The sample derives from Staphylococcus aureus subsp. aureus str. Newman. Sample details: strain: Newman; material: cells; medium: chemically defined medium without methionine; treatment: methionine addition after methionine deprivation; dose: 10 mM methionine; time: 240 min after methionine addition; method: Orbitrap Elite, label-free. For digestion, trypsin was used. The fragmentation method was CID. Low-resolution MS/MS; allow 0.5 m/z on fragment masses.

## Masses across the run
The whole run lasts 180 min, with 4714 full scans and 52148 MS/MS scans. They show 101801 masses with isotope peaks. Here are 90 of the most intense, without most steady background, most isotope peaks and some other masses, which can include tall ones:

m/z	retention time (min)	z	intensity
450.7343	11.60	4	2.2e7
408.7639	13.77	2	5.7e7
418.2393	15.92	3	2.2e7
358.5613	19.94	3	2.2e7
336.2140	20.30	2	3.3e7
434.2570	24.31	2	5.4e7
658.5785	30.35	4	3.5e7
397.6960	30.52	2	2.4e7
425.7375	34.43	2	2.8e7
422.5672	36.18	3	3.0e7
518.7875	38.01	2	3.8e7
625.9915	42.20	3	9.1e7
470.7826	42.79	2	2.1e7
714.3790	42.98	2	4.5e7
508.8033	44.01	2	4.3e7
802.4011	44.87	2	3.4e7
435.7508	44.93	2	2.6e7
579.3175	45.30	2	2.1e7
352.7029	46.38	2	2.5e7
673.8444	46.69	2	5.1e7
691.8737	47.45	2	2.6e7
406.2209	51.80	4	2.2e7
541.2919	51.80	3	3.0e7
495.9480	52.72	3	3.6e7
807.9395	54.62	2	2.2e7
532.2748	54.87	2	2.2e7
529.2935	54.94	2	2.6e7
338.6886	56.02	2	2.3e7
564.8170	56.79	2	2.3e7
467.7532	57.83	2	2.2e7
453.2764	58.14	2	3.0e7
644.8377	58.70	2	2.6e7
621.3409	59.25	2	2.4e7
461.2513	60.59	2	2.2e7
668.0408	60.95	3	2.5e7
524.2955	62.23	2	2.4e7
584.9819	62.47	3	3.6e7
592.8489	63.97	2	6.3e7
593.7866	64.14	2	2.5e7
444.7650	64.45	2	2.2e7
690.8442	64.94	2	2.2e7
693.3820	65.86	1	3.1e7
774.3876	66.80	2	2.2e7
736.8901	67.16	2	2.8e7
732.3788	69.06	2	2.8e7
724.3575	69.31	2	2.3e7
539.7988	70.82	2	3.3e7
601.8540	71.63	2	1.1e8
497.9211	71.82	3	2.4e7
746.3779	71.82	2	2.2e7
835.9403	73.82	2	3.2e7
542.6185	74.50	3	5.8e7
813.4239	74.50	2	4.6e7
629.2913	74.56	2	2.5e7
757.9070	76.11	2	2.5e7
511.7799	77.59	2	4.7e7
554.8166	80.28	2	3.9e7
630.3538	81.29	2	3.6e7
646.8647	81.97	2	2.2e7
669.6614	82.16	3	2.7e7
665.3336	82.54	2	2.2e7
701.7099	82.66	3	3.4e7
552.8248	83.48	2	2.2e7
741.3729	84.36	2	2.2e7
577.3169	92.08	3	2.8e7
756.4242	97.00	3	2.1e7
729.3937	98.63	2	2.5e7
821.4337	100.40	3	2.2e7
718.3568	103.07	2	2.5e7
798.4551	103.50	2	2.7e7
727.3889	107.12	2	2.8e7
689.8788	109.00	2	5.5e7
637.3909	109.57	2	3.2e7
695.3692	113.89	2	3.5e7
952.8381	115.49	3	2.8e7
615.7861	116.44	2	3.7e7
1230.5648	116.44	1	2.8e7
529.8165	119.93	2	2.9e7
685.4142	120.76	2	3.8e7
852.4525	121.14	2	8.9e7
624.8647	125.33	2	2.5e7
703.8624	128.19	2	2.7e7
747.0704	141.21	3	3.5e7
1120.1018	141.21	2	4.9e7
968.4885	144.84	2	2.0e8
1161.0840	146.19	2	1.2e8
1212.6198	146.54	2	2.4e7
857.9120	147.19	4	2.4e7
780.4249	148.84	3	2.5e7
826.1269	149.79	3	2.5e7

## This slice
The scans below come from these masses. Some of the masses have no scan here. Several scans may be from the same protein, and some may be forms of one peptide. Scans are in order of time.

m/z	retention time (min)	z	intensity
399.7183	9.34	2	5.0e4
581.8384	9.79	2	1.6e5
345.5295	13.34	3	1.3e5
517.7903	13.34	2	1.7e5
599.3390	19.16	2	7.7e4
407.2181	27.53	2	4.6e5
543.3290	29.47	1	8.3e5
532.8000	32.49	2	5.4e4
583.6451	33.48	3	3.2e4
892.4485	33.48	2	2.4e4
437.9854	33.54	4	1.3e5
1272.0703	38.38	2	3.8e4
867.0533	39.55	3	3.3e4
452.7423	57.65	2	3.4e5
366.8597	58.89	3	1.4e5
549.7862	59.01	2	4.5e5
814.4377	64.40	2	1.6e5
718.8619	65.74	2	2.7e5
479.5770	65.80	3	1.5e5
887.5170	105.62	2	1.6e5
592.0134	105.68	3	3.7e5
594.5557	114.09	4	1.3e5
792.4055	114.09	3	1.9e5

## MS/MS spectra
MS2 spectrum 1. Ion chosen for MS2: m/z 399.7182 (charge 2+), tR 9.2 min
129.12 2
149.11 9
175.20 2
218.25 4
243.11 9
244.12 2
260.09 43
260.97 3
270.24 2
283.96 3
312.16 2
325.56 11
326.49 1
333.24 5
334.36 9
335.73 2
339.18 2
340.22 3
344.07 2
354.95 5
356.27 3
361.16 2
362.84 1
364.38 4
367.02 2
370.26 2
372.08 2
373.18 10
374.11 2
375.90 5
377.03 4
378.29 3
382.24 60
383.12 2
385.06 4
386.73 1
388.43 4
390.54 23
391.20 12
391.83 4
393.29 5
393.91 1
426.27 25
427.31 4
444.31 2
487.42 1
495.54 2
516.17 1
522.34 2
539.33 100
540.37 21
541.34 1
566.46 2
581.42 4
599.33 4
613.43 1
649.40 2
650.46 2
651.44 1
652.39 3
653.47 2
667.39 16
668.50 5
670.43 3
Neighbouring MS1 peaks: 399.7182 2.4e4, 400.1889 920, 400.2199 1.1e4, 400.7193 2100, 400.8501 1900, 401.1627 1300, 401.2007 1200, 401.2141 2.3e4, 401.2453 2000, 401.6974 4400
Candidate peptides:
* MQIAHAK, 0.99
Ions assigned: 218.25 y2, 426.27 y4, 539.33 y5, 667.39 y6, 334.36 y6^2, 260.09 b2, 373.18 b3, 444.31 b4, 581.42 b5, 652.39 b6, 129.12 y1-H2O, 650.46 y6-NH3, 243.11 b2-NH3, 356.27 b3-NH3, 390.54 prec-H2O^2, 374.11 b3+i, 540.37 y5+i, 653.47 b6+i, 668.50 y6+i

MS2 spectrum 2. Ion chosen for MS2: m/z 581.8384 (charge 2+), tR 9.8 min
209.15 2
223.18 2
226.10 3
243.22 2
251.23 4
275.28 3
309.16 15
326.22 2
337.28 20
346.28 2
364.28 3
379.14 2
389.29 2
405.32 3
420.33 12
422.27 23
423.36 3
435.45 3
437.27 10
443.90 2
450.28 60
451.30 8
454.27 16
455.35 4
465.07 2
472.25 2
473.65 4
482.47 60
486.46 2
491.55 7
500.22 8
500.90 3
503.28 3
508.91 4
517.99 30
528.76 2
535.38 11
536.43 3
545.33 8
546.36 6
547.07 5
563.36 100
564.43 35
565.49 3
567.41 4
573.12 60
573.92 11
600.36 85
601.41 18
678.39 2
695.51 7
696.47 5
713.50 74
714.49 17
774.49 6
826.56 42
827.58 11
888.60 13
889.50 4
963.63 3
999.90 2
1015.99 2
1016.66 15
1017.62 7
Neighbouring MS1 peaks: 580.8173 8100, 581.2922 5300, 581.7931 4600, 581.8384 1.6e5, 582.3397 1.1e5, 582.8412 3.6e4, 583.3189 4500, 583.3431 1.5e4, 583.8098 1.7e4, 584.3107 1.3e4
Candidate peptides:
* AGAHIIPNNKK, 0.99
Ions assigned: 275.28 y2, 389.29 y3, 503.28 y4, 600.36 y5, 713.50 y6, 826.56 y7, 963.63 y8, 482.47 y8^2, 517.99 y9^2, 337.28 b4, 450.28 b5, 563.36 b6, 774.49 b8, 888.60 b9, 1016.66 b10, 695.51 y6-H2O, 545.33 b6-H2O, 309.16 a4, 422.27 a5, 535.38 a6, 573.12 prec-H2O^2, 451.30 b5+i, 564.43 b6+i, 601.41 y5+i, 714.49 y6+i, 827.58 y7+i, 889.50 b9+i

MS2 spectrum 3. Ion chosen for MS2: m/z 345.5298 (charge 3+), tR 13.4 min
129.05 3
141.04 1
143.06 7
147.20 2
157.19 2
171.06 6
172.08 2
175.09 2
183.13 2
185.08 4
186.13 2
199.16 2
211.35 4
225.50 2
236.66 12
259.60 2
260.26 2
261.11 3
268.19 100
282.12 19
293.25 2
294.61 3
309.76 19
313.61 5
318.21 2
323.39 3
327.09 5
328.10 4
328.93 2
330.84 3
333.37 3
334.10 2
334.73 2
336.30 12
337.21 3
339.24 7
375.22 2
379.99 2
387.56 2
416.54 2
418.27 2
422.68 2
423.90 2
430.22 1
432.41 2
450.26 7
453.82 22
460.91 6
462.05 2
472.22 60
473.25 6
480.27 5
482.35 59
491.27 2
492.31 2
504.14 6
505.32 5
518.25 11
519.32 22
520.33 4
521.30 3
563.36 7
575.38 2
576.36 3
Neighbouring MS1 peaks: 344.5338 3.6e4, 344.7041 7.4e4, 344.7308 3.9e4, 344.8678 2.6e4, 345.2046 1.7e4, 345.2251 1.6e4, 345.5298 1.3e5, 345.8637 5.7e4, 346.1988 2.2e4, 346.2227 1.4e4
Compared with scan 2, the neutral mass is about 128.09 Da lighter. Shared peaks include that scan's b5 and b6. Shifted by that mass, divided by the ion's charge: that scan's y3 to 261.11 (y2 here), y4 to 375.22 (y3 here), y5 to 472.22 (y4 here), y9^2 to 453.82 (y8^2 here).
Candidate peptides:
* AGAHIIPNNK, 0.99
Ions assigned: 261.11 y2, 375.22 y3, 472.22 y4, 236.66 y4^2, 453.82 y8^2, 482.35 y9^2, 450.26 b5, 563.36 b6, 282.12 b6^2, 473.25 y4+i

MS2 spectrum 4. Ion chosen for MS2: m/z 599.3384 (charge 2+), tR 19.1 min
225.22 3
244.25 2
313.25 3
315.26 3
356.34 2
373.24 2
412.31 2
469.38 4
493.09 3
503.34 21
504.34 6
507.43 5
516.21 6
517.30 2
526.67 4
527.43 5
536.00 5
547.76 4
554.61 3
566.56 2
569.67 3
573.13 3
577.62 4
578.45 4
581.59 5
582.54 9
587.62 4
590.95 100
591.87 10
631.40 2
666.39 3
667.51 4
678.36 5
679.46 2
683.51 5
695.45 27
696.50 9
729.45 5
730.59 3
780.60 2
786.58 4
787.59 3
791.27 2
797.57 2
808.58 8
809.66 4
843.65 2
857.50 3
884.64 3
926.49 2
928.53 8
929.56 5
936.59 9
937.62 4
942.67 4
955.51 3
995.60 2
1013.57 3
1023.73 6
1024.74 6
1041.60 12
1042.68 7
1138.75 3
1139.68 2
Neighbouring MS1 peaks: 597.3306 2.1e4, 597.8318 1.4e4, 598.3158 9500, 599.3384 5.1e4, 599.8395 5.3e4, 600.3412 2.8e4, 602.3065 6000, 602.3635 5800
Candidate peptides:
* RIAAGPEIQSR, 0.99
Ions assigned: 503.34 y4, 729.45 y6, 857.50 y8, 928.53 y9, 1041.60 y10, 412.31 b4, 469.38 b5, 695.45 b7, 808.58 b8, 936.59 b9, 244.25 y2-H2O, 373.24 y3-NH3, 678.36 b7-NH3, 313.25 a3, 995.60 a10, 504.34 y4+i, 679.46 b7-NH3+i, 696.50 b7+i, 809.66 b8+i, 929.56 y9+i, 937.62 b9+i, 1042.68 y10+i

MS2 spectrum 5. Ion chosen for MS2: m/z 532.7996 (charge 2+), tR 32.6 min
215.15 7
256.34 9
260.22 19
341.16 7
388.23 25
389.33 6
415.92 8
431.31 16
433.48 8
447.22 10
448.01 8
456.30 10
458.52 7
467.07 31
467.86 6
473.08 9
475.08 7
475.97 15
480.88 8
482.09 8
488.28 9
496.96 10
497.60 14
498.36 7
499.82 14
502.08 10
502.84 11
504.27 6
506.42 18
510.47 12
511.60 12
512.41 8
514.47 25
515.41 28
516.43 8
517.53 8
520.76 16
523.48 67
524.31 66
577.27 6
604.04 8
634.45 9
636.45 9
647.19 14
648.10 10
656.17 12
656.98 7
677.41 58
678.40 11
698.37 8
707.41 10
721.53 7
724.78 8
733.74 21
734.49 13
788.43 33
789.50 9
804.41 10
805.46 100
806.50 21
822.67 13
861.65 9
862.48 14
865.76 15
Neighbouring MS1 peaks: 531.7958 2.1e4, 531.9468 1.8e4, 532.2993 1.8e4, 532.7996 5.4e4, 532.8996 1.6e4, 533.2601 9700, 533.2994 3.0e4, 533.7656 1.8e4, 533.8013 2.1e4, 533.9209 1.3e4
Candidate peptides:
* MKQFVNLGK, 0.99
Ions assigned: 431.31 y4, 677.41 y6, 805.46 y7, 467.07 y8^2, 260.22 b2, 388.23 b3, 634.45 b5, 788.43 y7-NH3, 523.48 prec-H2O^2, 389.33 b3+i, 678.40 y6+i, 789.50 y7-NH3+i, 806.50 y7+i

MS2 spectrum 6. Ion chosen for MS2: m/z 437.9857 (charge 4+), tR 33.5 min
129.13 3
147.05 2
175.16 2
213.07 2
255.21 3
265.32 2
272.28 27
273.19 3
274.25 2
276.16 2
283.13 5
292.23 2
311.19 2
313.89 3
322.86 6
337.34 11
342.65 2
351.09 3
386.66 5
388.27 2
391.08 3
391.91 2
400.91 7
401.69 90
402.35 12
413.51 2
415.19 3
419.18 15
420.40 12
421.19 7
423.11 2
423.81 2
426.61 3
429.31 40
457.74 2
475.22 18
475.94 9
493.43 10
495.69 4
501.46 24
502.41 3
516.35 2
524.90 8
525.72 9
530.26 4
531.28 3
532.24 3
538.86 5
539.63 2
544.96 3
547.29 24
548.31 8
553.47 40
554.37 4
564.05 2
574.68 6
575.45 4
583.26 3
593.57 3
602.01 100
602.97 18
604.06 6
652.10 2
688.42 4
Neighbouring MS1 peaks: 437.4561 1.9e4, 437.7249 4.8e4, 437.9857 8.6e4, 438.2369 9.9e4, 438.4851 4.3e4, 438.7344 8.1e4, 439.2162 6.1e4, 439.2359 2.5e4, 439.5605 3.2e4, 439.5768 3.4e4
Candidate peptides:
* RDFKPGVFEENVRR, 0.99
Ions assigned: 175.16 y1, 337.34 y5^2, 475.22 y7^2, 553.47 y9^2, 602.01 y10^2, 493.43 y12^3, 272.28 b2, 419.18 b3, 547.29 b4, 129.13 a1, 401.69 y10^3 or y6^2, 525.72 b13^3 or y13-H2O^3, 548.31 b4+i

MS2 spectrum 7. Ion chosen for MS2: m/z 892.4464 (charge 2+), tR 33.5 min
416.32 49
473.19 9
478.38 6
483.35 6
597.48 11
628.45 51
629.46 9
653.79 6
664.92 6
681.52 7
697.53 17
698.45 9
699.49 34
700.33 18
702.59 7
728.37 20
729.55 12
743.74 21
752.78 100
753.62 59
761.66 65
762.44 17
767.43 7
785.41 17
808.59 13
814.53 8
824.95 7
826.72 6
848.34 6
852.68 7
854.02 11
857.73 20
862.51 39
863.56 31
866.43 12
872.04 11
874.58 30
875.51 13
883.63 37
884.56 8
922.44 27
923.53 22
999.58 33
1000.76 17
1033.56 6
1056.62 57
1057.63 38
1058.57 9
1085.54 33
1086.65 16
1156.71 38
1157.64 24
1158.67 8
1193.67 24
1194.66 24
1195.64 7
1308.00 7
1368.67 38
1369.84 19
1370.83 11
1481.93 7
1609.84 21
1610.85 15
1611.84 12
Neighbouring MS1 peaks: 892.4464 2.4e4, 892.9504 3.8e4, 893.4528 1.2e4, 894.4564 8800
Candidate peptides:
* FDQSLHGHYAPDIKR, 0.70
* FDQSLHGHYAPDLKR, 0.30
These differ only by I and L, which have the same mass.
Ions assigned (best match): 416.32 y3, 628.45 y5, 699.49 y6, 862.51 y7, 999.58 y8, 1056.62 y9, 1193.67 y10, 597.48 y10^2, 653.79 y11^2, 697.53 y12^2, 761.66 y13^2, 478.38 b4, 728.37 b6, 785.41 b7, 922.44 b8, 1085.54 b9, 1156.71 b10, 1368.67 b12, 1481.93 b13, 1609.84 b14, 681.52 y6-H2O, 767.43 b7-H2O, 883.63 prec-H2O^2, 629.46 y5+i, 700.33 y6+i, 729.55 b6+i, 1000.76 y8+i, 1057.63 y9+i, 1086.65 b9+i, 1157.64 b10+i, 1369.84 b12+i, 1610.85 b14+i

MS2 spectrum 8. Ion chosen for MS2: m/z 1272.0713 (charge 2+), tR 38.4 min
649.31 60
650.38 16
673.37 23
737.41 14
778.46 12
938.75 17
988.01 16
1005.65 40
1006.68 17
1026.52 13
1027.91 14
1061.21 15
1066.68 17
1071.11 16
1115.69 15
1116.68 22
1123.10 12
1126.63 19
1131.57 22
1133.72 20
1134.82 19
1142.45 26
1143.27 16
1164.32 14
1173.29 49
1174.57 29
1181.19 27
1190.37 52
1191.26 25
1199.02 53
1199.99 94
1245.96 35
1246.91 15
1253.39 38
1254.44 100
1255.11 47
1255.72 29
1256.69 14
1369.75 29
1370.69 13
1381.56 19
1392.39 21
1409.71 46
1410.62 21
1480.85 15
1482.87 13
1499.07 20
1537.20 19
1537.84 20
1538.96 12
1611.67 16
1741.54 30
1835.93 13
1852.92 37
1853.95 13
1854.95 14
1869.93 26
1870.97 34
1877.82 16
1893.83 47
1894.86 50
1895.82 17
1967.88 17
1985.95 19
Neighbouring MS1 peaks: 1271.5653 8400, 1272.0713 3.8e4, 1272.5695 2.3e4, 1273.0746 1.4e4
Candidate peptides:
* GSHEFDENQEVHQNNQ(deam)PEYLK, 0.30
* GSHEFDENQ(deam)EVHQNNQPEYLK, 0.25
* GSHEFDEN(deam)QEVHQNNQPEYLK, 0.20
* GSHEFDENQEVHQ(deam)NNQPEYLK, 0.05
Ions assigned (best match): 649.31 y5, 778.46 y6, 1870.97 y15, 1985.95 y16, 1131.57 y18^2, 1199.99 y19^2, 673.37 b6, 1409.71 b12, 1537.84 b13, 1061.21 b18^2, 1199.02 b20^2, 1116.68 y9-H2O, 1026.52 b9-H2O, 1877.82 b16-NH3, 650.38 y5+i, 1410.62 b12+i, 1538.96 b13+i

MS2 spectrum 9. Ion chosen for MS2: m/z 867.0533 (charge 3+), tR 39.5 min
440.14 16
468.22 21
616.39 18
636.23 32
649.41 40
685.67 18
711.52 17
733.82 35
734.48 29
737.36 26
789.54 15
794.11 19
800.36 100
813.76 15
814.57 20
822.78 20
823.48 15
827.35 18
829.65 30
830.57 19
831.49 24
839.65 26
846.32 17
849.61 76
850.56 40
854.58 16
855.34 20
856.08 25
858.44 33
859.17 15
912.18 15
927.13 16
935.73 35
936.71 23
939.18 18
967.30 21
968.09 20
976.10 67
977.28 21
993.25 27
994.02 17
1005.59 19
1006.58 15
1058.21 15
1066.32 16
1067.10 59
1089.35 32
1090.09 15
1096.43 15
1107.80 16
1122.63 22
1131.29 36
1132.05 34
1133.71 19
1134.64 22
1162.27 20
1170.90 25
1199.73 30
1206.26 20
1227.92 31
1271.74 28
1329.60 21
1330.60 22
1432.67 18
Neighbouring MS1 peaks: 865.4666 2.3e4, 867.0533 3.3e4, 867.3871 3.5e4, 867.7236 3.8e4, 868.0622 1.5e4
Candidate peptides:
* GSH(cam)EFDENQEVHQNNQPEYLK, 0.40
* (cam)-GSHEFDENQEVHQNNQPEYLK, 0.30
The peaks do not settle the modification site.
Ions assigned (best match): 649.41 y5, 1005.59 y8, 1133.71 y9, 636.23 y10^2, 685.67 y11^2, 935.73 y15^2, 993.25 y16^2, 711.52 y17^3, 1131.29 y18^2, 1227.92 y19^2, 1271.74 y20^2, 468.22 b4, 859.17 b7, 1329.60 b11, 733.82 b12^2, 855.34 b14^2, 912.18 b15^2, 976.10 b16^2, 1089.35 b18^2, 1170.90 b19^2, 440.14 a4, 1006.58 y8+i

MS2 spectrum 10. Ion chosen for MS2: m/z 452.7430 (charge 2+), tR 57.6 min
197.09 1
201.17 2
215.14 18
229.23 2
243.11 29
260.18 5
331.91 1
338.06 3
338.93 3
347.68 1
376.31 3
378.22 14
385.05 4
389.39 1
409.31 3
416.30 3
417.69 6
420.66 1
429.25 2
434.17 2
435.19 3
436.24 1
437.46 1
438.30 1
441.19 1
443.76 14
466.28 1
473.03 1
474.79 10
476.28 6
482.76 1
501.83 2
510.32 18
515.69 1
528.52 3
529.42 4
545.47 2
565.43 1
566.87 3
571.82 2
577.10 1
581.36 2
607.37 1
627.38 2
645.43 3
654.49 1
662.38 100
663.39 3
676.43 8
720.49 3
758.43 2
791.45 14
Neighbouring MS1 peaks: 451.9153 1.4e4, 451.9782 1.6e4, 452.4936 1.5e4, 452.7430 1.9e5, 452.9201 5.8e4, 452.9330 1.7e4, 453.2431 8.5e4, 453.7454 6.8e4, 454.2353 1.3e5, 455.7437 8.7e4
Candidate peptides:
* IEWSEIK, 0.99
Ions assigned: 260.18 y2, 476.28 y4, 662.38 y5, 791.45 y6, 243.11 b2, 429.25 b3, 758.43 b6, 627.38 b5-H2O, 215.14 a2, 443.76 prec-H2O^2, 663.39 y5+i

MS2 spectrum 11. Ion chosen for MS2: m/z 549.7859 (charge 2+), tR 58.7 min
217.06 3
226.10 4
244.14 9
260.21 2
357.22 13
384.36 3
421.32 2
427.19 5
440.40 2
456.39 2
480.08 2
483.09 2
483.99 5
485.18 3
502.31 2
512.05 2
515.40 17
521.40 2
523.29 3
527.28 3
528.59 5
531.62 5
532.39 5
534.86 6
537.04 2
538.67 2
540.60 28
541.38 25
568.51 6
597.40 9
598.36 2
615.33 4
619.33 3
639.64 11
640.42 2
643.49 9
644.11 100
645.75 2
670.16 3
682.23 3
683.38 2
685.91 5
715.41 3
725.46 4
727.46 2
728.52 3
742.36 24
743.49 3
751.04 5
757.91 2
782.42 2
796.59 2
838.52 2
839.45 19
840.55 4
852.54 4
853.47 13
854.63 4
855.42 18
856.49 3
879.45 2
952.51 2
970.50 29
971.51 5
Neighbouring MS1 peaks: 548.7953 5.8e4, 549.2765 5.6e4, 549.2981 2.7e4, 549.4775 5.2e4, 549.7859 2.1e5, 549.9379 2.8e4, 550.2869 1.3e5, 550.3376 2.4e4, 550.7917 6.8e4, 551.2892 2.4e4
Candidate peptides:
* KMGYFDIPK, 0.99
Ions assigned: 244.14 y2, 357.22 y3, 619.33 y5, 839.45 y7, 970.50 y8, 742.36 b6, 855.42 b7, 226.10 y2-H2O, 540.60 prec-H2O^2, 743.49 b6+i, 840.55 y7+i, 856.49 b7+i, 971.51 y8+i

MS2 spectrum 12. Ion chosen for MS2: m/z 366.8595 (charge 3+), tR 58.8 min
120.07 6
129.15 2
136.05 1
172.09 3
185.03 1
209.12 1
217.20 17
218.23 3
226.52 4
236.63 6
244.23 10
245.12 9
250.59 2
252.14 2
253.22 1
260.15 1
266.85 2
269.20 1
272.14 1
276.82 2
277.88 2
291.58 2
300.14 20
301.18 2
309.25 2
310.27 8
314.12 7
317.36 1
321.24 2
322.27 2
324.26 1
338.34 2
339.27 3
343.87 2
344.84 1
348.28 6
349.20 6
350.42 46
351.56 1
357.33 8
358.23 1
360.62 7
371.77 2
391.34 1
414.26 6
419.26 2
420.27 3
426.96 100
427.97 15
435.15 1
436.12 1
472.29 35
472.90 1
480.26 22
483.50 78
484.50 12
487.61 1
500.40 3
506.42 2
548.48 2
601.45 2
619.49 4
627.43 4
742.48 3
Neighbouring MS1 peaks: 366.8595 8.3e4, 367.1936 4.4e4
The same neutral mass as scan 11, at another charge and at about the same time. Recurring here: that scan's b6, y2, y3 and y5.
Candidate peptides:
* KMGYFDIPK, 0.99
Ions assigned: 244.23 y2, 357.33 y3, 472.29 y4, 236.63 y4^2, 619.49 y5, 310.27 y5^2, 420.27 y7^2, 480.26 b4, 627.43 b5, 314.12 b5^2, 742.48 b6, 339.27 y3-H2O, 300.14 b3-NH3, 120.07 F immonium, 358.23 y3+i

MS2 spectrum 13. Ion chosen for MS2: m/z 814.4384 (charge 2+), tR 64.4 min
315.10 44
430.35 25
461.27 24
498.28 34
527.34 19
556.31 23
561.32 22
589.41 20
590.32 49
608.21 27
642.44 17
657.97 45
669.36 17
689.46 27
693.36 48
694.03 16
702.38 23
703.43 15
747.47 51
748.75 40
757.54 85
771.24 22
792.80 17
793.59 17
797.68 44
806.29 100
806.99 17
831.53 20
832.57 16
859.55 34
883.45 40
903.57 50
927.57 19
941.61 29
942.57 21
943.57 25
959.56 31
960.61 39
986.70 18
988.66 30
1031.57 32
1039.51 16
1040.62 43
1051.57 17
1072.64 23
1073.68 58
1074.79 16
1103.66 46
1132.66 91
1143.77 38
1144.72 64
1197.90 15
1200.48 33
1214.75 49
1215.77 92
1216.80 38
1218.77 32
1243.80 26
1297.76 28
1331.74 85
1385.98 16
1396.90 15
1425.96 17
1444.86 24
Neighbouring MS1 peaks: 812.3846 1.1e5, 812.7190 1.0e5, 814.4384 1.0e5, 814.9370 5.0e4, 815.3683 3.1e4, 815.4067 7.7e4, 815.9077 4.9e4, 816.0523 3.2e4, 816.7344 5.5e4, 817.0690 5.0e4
Candidate peptides:
* DQAVAALQELKEQGK, 0.99
Ions assigned: 461.27 y4, 589.41 y5, 702.38 y6, 831.53 y7, 959.56 y8, 1072.64 y9, 1143.77 y10, 1214.75 y11, 608.21 y11^2, 693.36 y13^2, 315.10 b3, 556.31 b6, 669.36 b7, 797.68 b8, 1039.51 b10, 941.61 y8-H2O, 942.57 y8-H2O+i

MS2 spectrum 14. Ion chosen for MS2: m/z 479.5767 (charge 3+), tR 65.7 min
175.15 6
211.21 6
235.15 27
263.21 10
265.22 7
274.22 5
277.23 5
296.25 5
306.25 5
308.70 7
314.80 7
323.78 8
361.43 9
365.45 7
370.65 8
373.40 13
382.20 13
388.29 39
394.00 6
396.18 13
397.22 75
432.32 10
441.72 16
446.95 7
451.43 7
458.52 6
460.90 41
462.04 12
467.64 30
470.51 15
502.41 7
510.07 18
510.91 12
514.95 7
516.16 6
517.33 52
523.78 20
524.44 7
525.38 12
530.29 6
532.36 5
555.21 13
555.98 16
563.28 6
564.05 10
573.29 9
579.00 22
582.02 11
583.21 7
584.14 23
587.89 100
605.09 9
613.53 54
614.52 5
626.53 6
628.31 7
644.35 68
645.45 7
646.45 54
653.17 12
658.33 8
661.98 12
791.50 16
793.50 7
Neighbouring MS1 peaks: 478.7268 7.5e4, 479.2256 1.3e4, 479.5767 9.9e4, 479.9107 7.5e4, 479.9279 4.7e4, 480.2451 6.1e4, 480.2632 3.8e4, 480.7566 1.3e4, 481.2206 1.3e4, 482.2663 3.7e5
Candidate peptides:
* DFKPGVFEENVR, 0.99
Ions assigned: 175.15 y1, 274.22 y2, 388.29 y3, 517.33 y4, 646.45 y5, 323.78 y5^2, 793.50 y6, 397.22 y6^2, 446.95 y7^2, 523.78 y9^2, 587.89 y10^2, 263.21 b2, 644.35 b6, 791.50 b7, 396.18 b7^2, 460.90 b8^2, 525.38 b9^2, 628.31 y5-H2O, 579.00 y10-H2O^2, 573.29 b10-H2O^2, 235.15 a2, 645.45 b6+i

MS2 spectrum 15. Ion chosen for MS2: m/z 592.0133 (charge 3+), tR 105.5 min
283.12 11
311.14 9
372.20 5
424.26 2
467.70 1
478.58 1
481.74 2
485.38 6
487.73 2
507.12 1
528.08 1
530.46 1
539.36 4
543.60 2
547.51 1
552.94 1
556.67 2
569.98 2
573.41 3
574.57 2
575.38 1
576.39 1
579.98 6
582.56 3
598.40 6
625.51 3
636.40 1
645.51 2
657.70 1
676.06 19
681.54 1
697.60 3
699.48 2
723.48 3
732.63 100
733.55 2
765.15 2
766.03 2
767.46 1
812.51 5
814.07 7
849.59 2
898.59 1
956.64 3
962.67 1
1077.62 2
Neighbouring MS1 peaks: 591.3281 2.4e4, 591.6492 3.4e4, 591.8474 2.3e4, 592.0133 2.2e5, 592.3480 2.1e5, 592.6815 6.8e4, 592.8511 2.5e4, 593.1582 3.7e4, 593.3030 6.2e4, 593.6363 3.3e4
Candidate peptides:
* FYLTRPAIDVIIPGAK, 0.99
Ions assigned: 372.20 y4, 485.38 y5, 598.40 y6, 697.60 y7, 812.51 y8, 625.51 y12^2, 676.06 y13^2, 732.63 y14^2, 814.07 y15^2, 311.14 b2, 481.74 b8^2, 1077.62 b9, 539.36 b9^2, 645.51 b11^2, 723.48 y14-H2O^2, 579.98 b10-H2O^2, 283.12 a2

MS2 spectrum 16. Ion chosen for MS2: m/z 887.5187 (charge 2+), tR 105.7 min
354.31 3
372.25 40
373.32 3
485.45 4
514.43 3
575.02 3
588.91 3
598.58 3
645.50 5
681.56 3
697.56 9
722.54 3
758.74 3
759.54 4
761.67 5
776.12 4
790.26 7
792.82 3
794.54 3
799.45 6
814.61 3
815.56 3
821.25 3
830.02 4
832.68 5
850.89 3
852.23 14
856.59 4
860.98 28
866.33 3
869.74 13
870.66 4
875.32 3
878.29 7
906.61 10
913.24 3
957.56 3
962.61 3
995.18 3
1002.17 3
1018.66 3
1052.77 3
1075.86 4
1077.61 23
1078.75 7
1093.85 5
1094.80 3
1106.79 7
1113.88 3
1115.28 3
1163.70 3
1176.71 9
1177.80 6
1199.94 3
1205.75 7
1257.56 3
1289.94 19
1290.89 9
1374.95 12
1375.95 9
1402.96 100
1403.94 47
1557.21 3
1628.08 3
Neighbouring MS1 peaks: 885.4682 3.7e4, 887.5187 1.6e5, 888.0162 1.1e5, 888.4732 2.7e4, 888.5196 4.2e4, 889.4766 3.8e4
The same neutral mass as scan 15, at another charge and at about the same time. Shared peaks include that scan's b9, y4, y5, y6 and y7.
Candidate peptides:
* FYLTRPAIDVIIPGAK, 0.99
Ions assigned: 372.25 y4, 485.45 y5, 598.58 y6, 697.56 y7, 1093.85 y11, 681.56 b5, 962.61 b8, 1077.61 b9, 1176.71 b10, 1289.94 b11, 1402.96 b12, 1628.08 b15, 354.31 y4-H2O, 794.54 y8-H2O, 1075.86 y11-H2O, 761.67 b6-NH3, 832.68 b7-NH3, 1374.95 a12, 373.32 y4+i, 1078.75 b9+i, 1094.80 y11+i, 1177.80 b10+i, 1290.89 b11+i, 1403.94 b12+i

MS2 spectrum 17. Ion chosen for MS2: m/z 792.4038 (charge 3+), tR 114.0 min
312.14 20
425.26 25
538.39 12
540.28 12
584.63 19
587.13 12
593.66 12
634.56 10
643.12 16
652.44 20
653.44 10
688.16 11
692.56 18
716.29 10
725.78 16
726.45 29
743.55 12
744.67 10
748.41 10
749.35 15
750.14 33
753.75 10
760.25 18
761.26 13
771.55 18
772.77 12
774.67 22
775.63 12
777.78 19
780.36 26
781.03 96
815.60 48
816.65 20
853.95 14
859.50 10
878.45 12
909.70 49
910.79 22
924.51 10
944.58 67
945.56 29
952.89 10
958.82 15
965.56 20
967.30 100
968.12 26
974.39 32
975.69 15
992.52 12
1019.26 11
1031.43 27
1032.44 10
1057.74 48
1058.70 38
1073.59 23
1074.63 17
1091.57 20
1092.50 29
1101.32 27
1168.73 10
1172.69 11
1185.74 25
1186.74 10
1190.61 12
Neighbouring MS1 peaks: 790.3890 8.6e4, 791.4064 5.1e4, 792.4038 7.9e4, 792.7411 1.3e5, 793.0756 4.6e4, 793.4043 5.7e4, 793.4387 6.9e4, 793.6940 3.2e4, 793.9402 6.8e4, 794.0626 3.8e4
Candidate peptides:
* EANKDGYVDVVQLEYNLLHR, 0.99
Ions assigned: 312.14 y2, 538.39 y4, 652.44 y5, 815.60 y6, 944.58 y7, 1057.74 y8, 1185.74 y9, 643.12 y10^2, 692.56 y11^2, 750.14 y12^2, 909.70 y15^2, 967.30 y16^2, 1031.43 y17^2, 992.52 b9, 1091.57 b10, 1190.61 b11, 781.03 b14^2, 1101.32 b19^2, 1168.73 y9-NH3, 540.28 b5-H2O, 859.50 b8-H2O, 1073.59 b10-H2O, 425.26 y3 or b4-H2O, 653.44 y5+i, 816.65 y6+i, 945.56 y7+i, 1058.70 y8+i, 1074.63 b10-H2O+i, 1186.74 y9+i

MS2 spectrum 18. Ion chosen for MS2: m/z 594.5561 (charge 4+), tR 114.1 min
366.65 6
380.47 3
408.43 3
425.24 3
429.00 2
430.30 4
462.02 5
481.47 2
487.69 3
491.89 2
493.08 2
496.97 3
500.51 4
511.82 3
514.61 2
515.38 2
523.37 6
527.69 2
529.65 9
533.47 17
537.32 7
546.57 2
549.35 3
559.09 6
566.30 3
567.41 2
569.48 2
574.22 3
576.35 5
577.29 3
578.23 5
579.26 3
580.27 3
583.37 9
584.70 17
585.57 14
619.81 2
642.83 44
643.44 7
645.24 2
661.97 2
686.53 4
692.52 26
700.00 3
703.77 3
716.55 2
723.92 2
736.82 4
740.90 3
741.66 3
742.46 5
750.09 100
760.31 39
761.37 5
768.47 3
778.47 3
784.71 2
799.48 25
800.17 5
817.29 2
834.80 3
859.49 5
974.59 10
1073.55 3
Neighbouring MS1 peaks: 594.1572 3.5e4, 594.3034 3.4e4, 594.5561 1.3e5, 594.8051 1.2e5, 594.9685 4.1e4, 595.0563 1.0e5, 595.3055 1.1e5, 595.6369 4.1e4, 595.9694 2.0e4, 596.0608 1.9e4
The same neutral mass as scan 17, at another charge and at about the same time. Shared peaks include that scan's y10^2, y11^2 and y12^2.
Candidate peptides:
* EANKDGYVDVVQLEYNLLHR, 0.90
Ions assigned: 529.65 y8^2, 642.83 y10^2, 692.52 y11^2, 750.09 y12^2, 799.48 y13^2, 533.47 y13^3, 778.47 b7, 760.31 b7-H2O, 974.59 b9-H2O

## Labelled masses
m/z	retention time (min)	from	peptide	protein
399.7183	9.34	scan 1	MQIAHAK	rnj2
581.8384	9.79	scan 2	AGAHIIPNNKK	rnj2
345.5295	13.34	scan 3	AGAHIIPNNK	rnj2
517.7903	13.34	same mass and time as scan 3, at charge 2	AGAHIIPNNK	rnj2
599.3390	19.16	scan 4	RIAAGPEIQSR	rnj2
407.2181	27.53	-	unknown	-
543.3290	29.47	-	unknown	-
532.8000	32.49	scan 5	MKQFVNLGK	Aldo/keto reductase family protein (A0A0H3KB88)
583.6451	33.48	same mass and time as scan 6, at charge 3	RDFKPGVFEENVRR	Aldo/keto reductase family protein (A0A0H3KB88)
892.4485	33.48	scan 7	FDQSLHGHYAPDIKR (I or L uncertain)	rnj2
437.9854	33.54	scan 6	RDFKPGVFEENVRR	Aldo/keto reductase family protein (A0A0H3KB88)
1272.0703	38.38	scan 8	GSHEFDENQEVHQNNQ(deam)PEYLK (only a guess)	Aldo/keto reductase family protein (A0A0H3KB88), if the peptide is right
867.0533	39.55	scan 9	GSH(cam)EFDENQEVHQNNQPEYLK (only a guess)	Aldo/keto reductase family protein (A0A0H3KB88), if the peptide is right
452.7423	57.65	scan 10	IEWSEIK	rnj2
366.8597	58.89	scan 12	KMGYFDIPK	rnj2
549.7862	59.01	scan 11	KMGYFDIPK	rnj2
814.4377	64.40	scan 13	DQAVAALQELKEQGK	Aldo/keto reductase family protein (A0A0H3KB88)
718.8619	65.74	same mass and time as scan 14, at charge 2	DFKPGVFEENVR	Aldo/keto reductase family protein (A0A0H3KB88)
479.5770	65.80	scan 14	DFKPGVFEENVR	Aldo/keto reductase family protein (A0A0H3KB88)
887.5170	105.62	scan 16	FYLTRPAIDVIIPGAK	Aldo/keto reductase family protein (A0A0H3KB88)
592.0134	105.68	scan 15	FYLTRPAIDVIIPGAK	Aldo/keto reductase family protein (A0A0H3KB88)
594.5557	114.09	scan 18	EANKDGYVDVVQLEYNLLHR	Aldo/keto reductase family protein (A0A0H3KB88)
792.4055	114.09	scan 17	EANKDGYVDVVQLEYNLLHR	Aldo/keto reductase family protein (A0A0H3KB88)

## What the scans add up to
- Scans 1, 2, 3, 4, 7, 10, 11 and 12: 7 peptides of Ribonuclease J 2 (rnj2, Q99UJ7). These scans cover residues 169-183, 271-279, 354-364, 397-403, 481-491 and 523-529 of its 557 residues.
- Scans 5, 6, 13, 14, 15, 16, 17 and 18: 6 peptides of Aldo/keto reductase family protein (NWMN_0572, A0A0H3KB88). These scans cover residues 1-9, 136-150, 166-185, 230-243 and 265-280 of its 312 residues. Scans 8 and 9 may belong here too.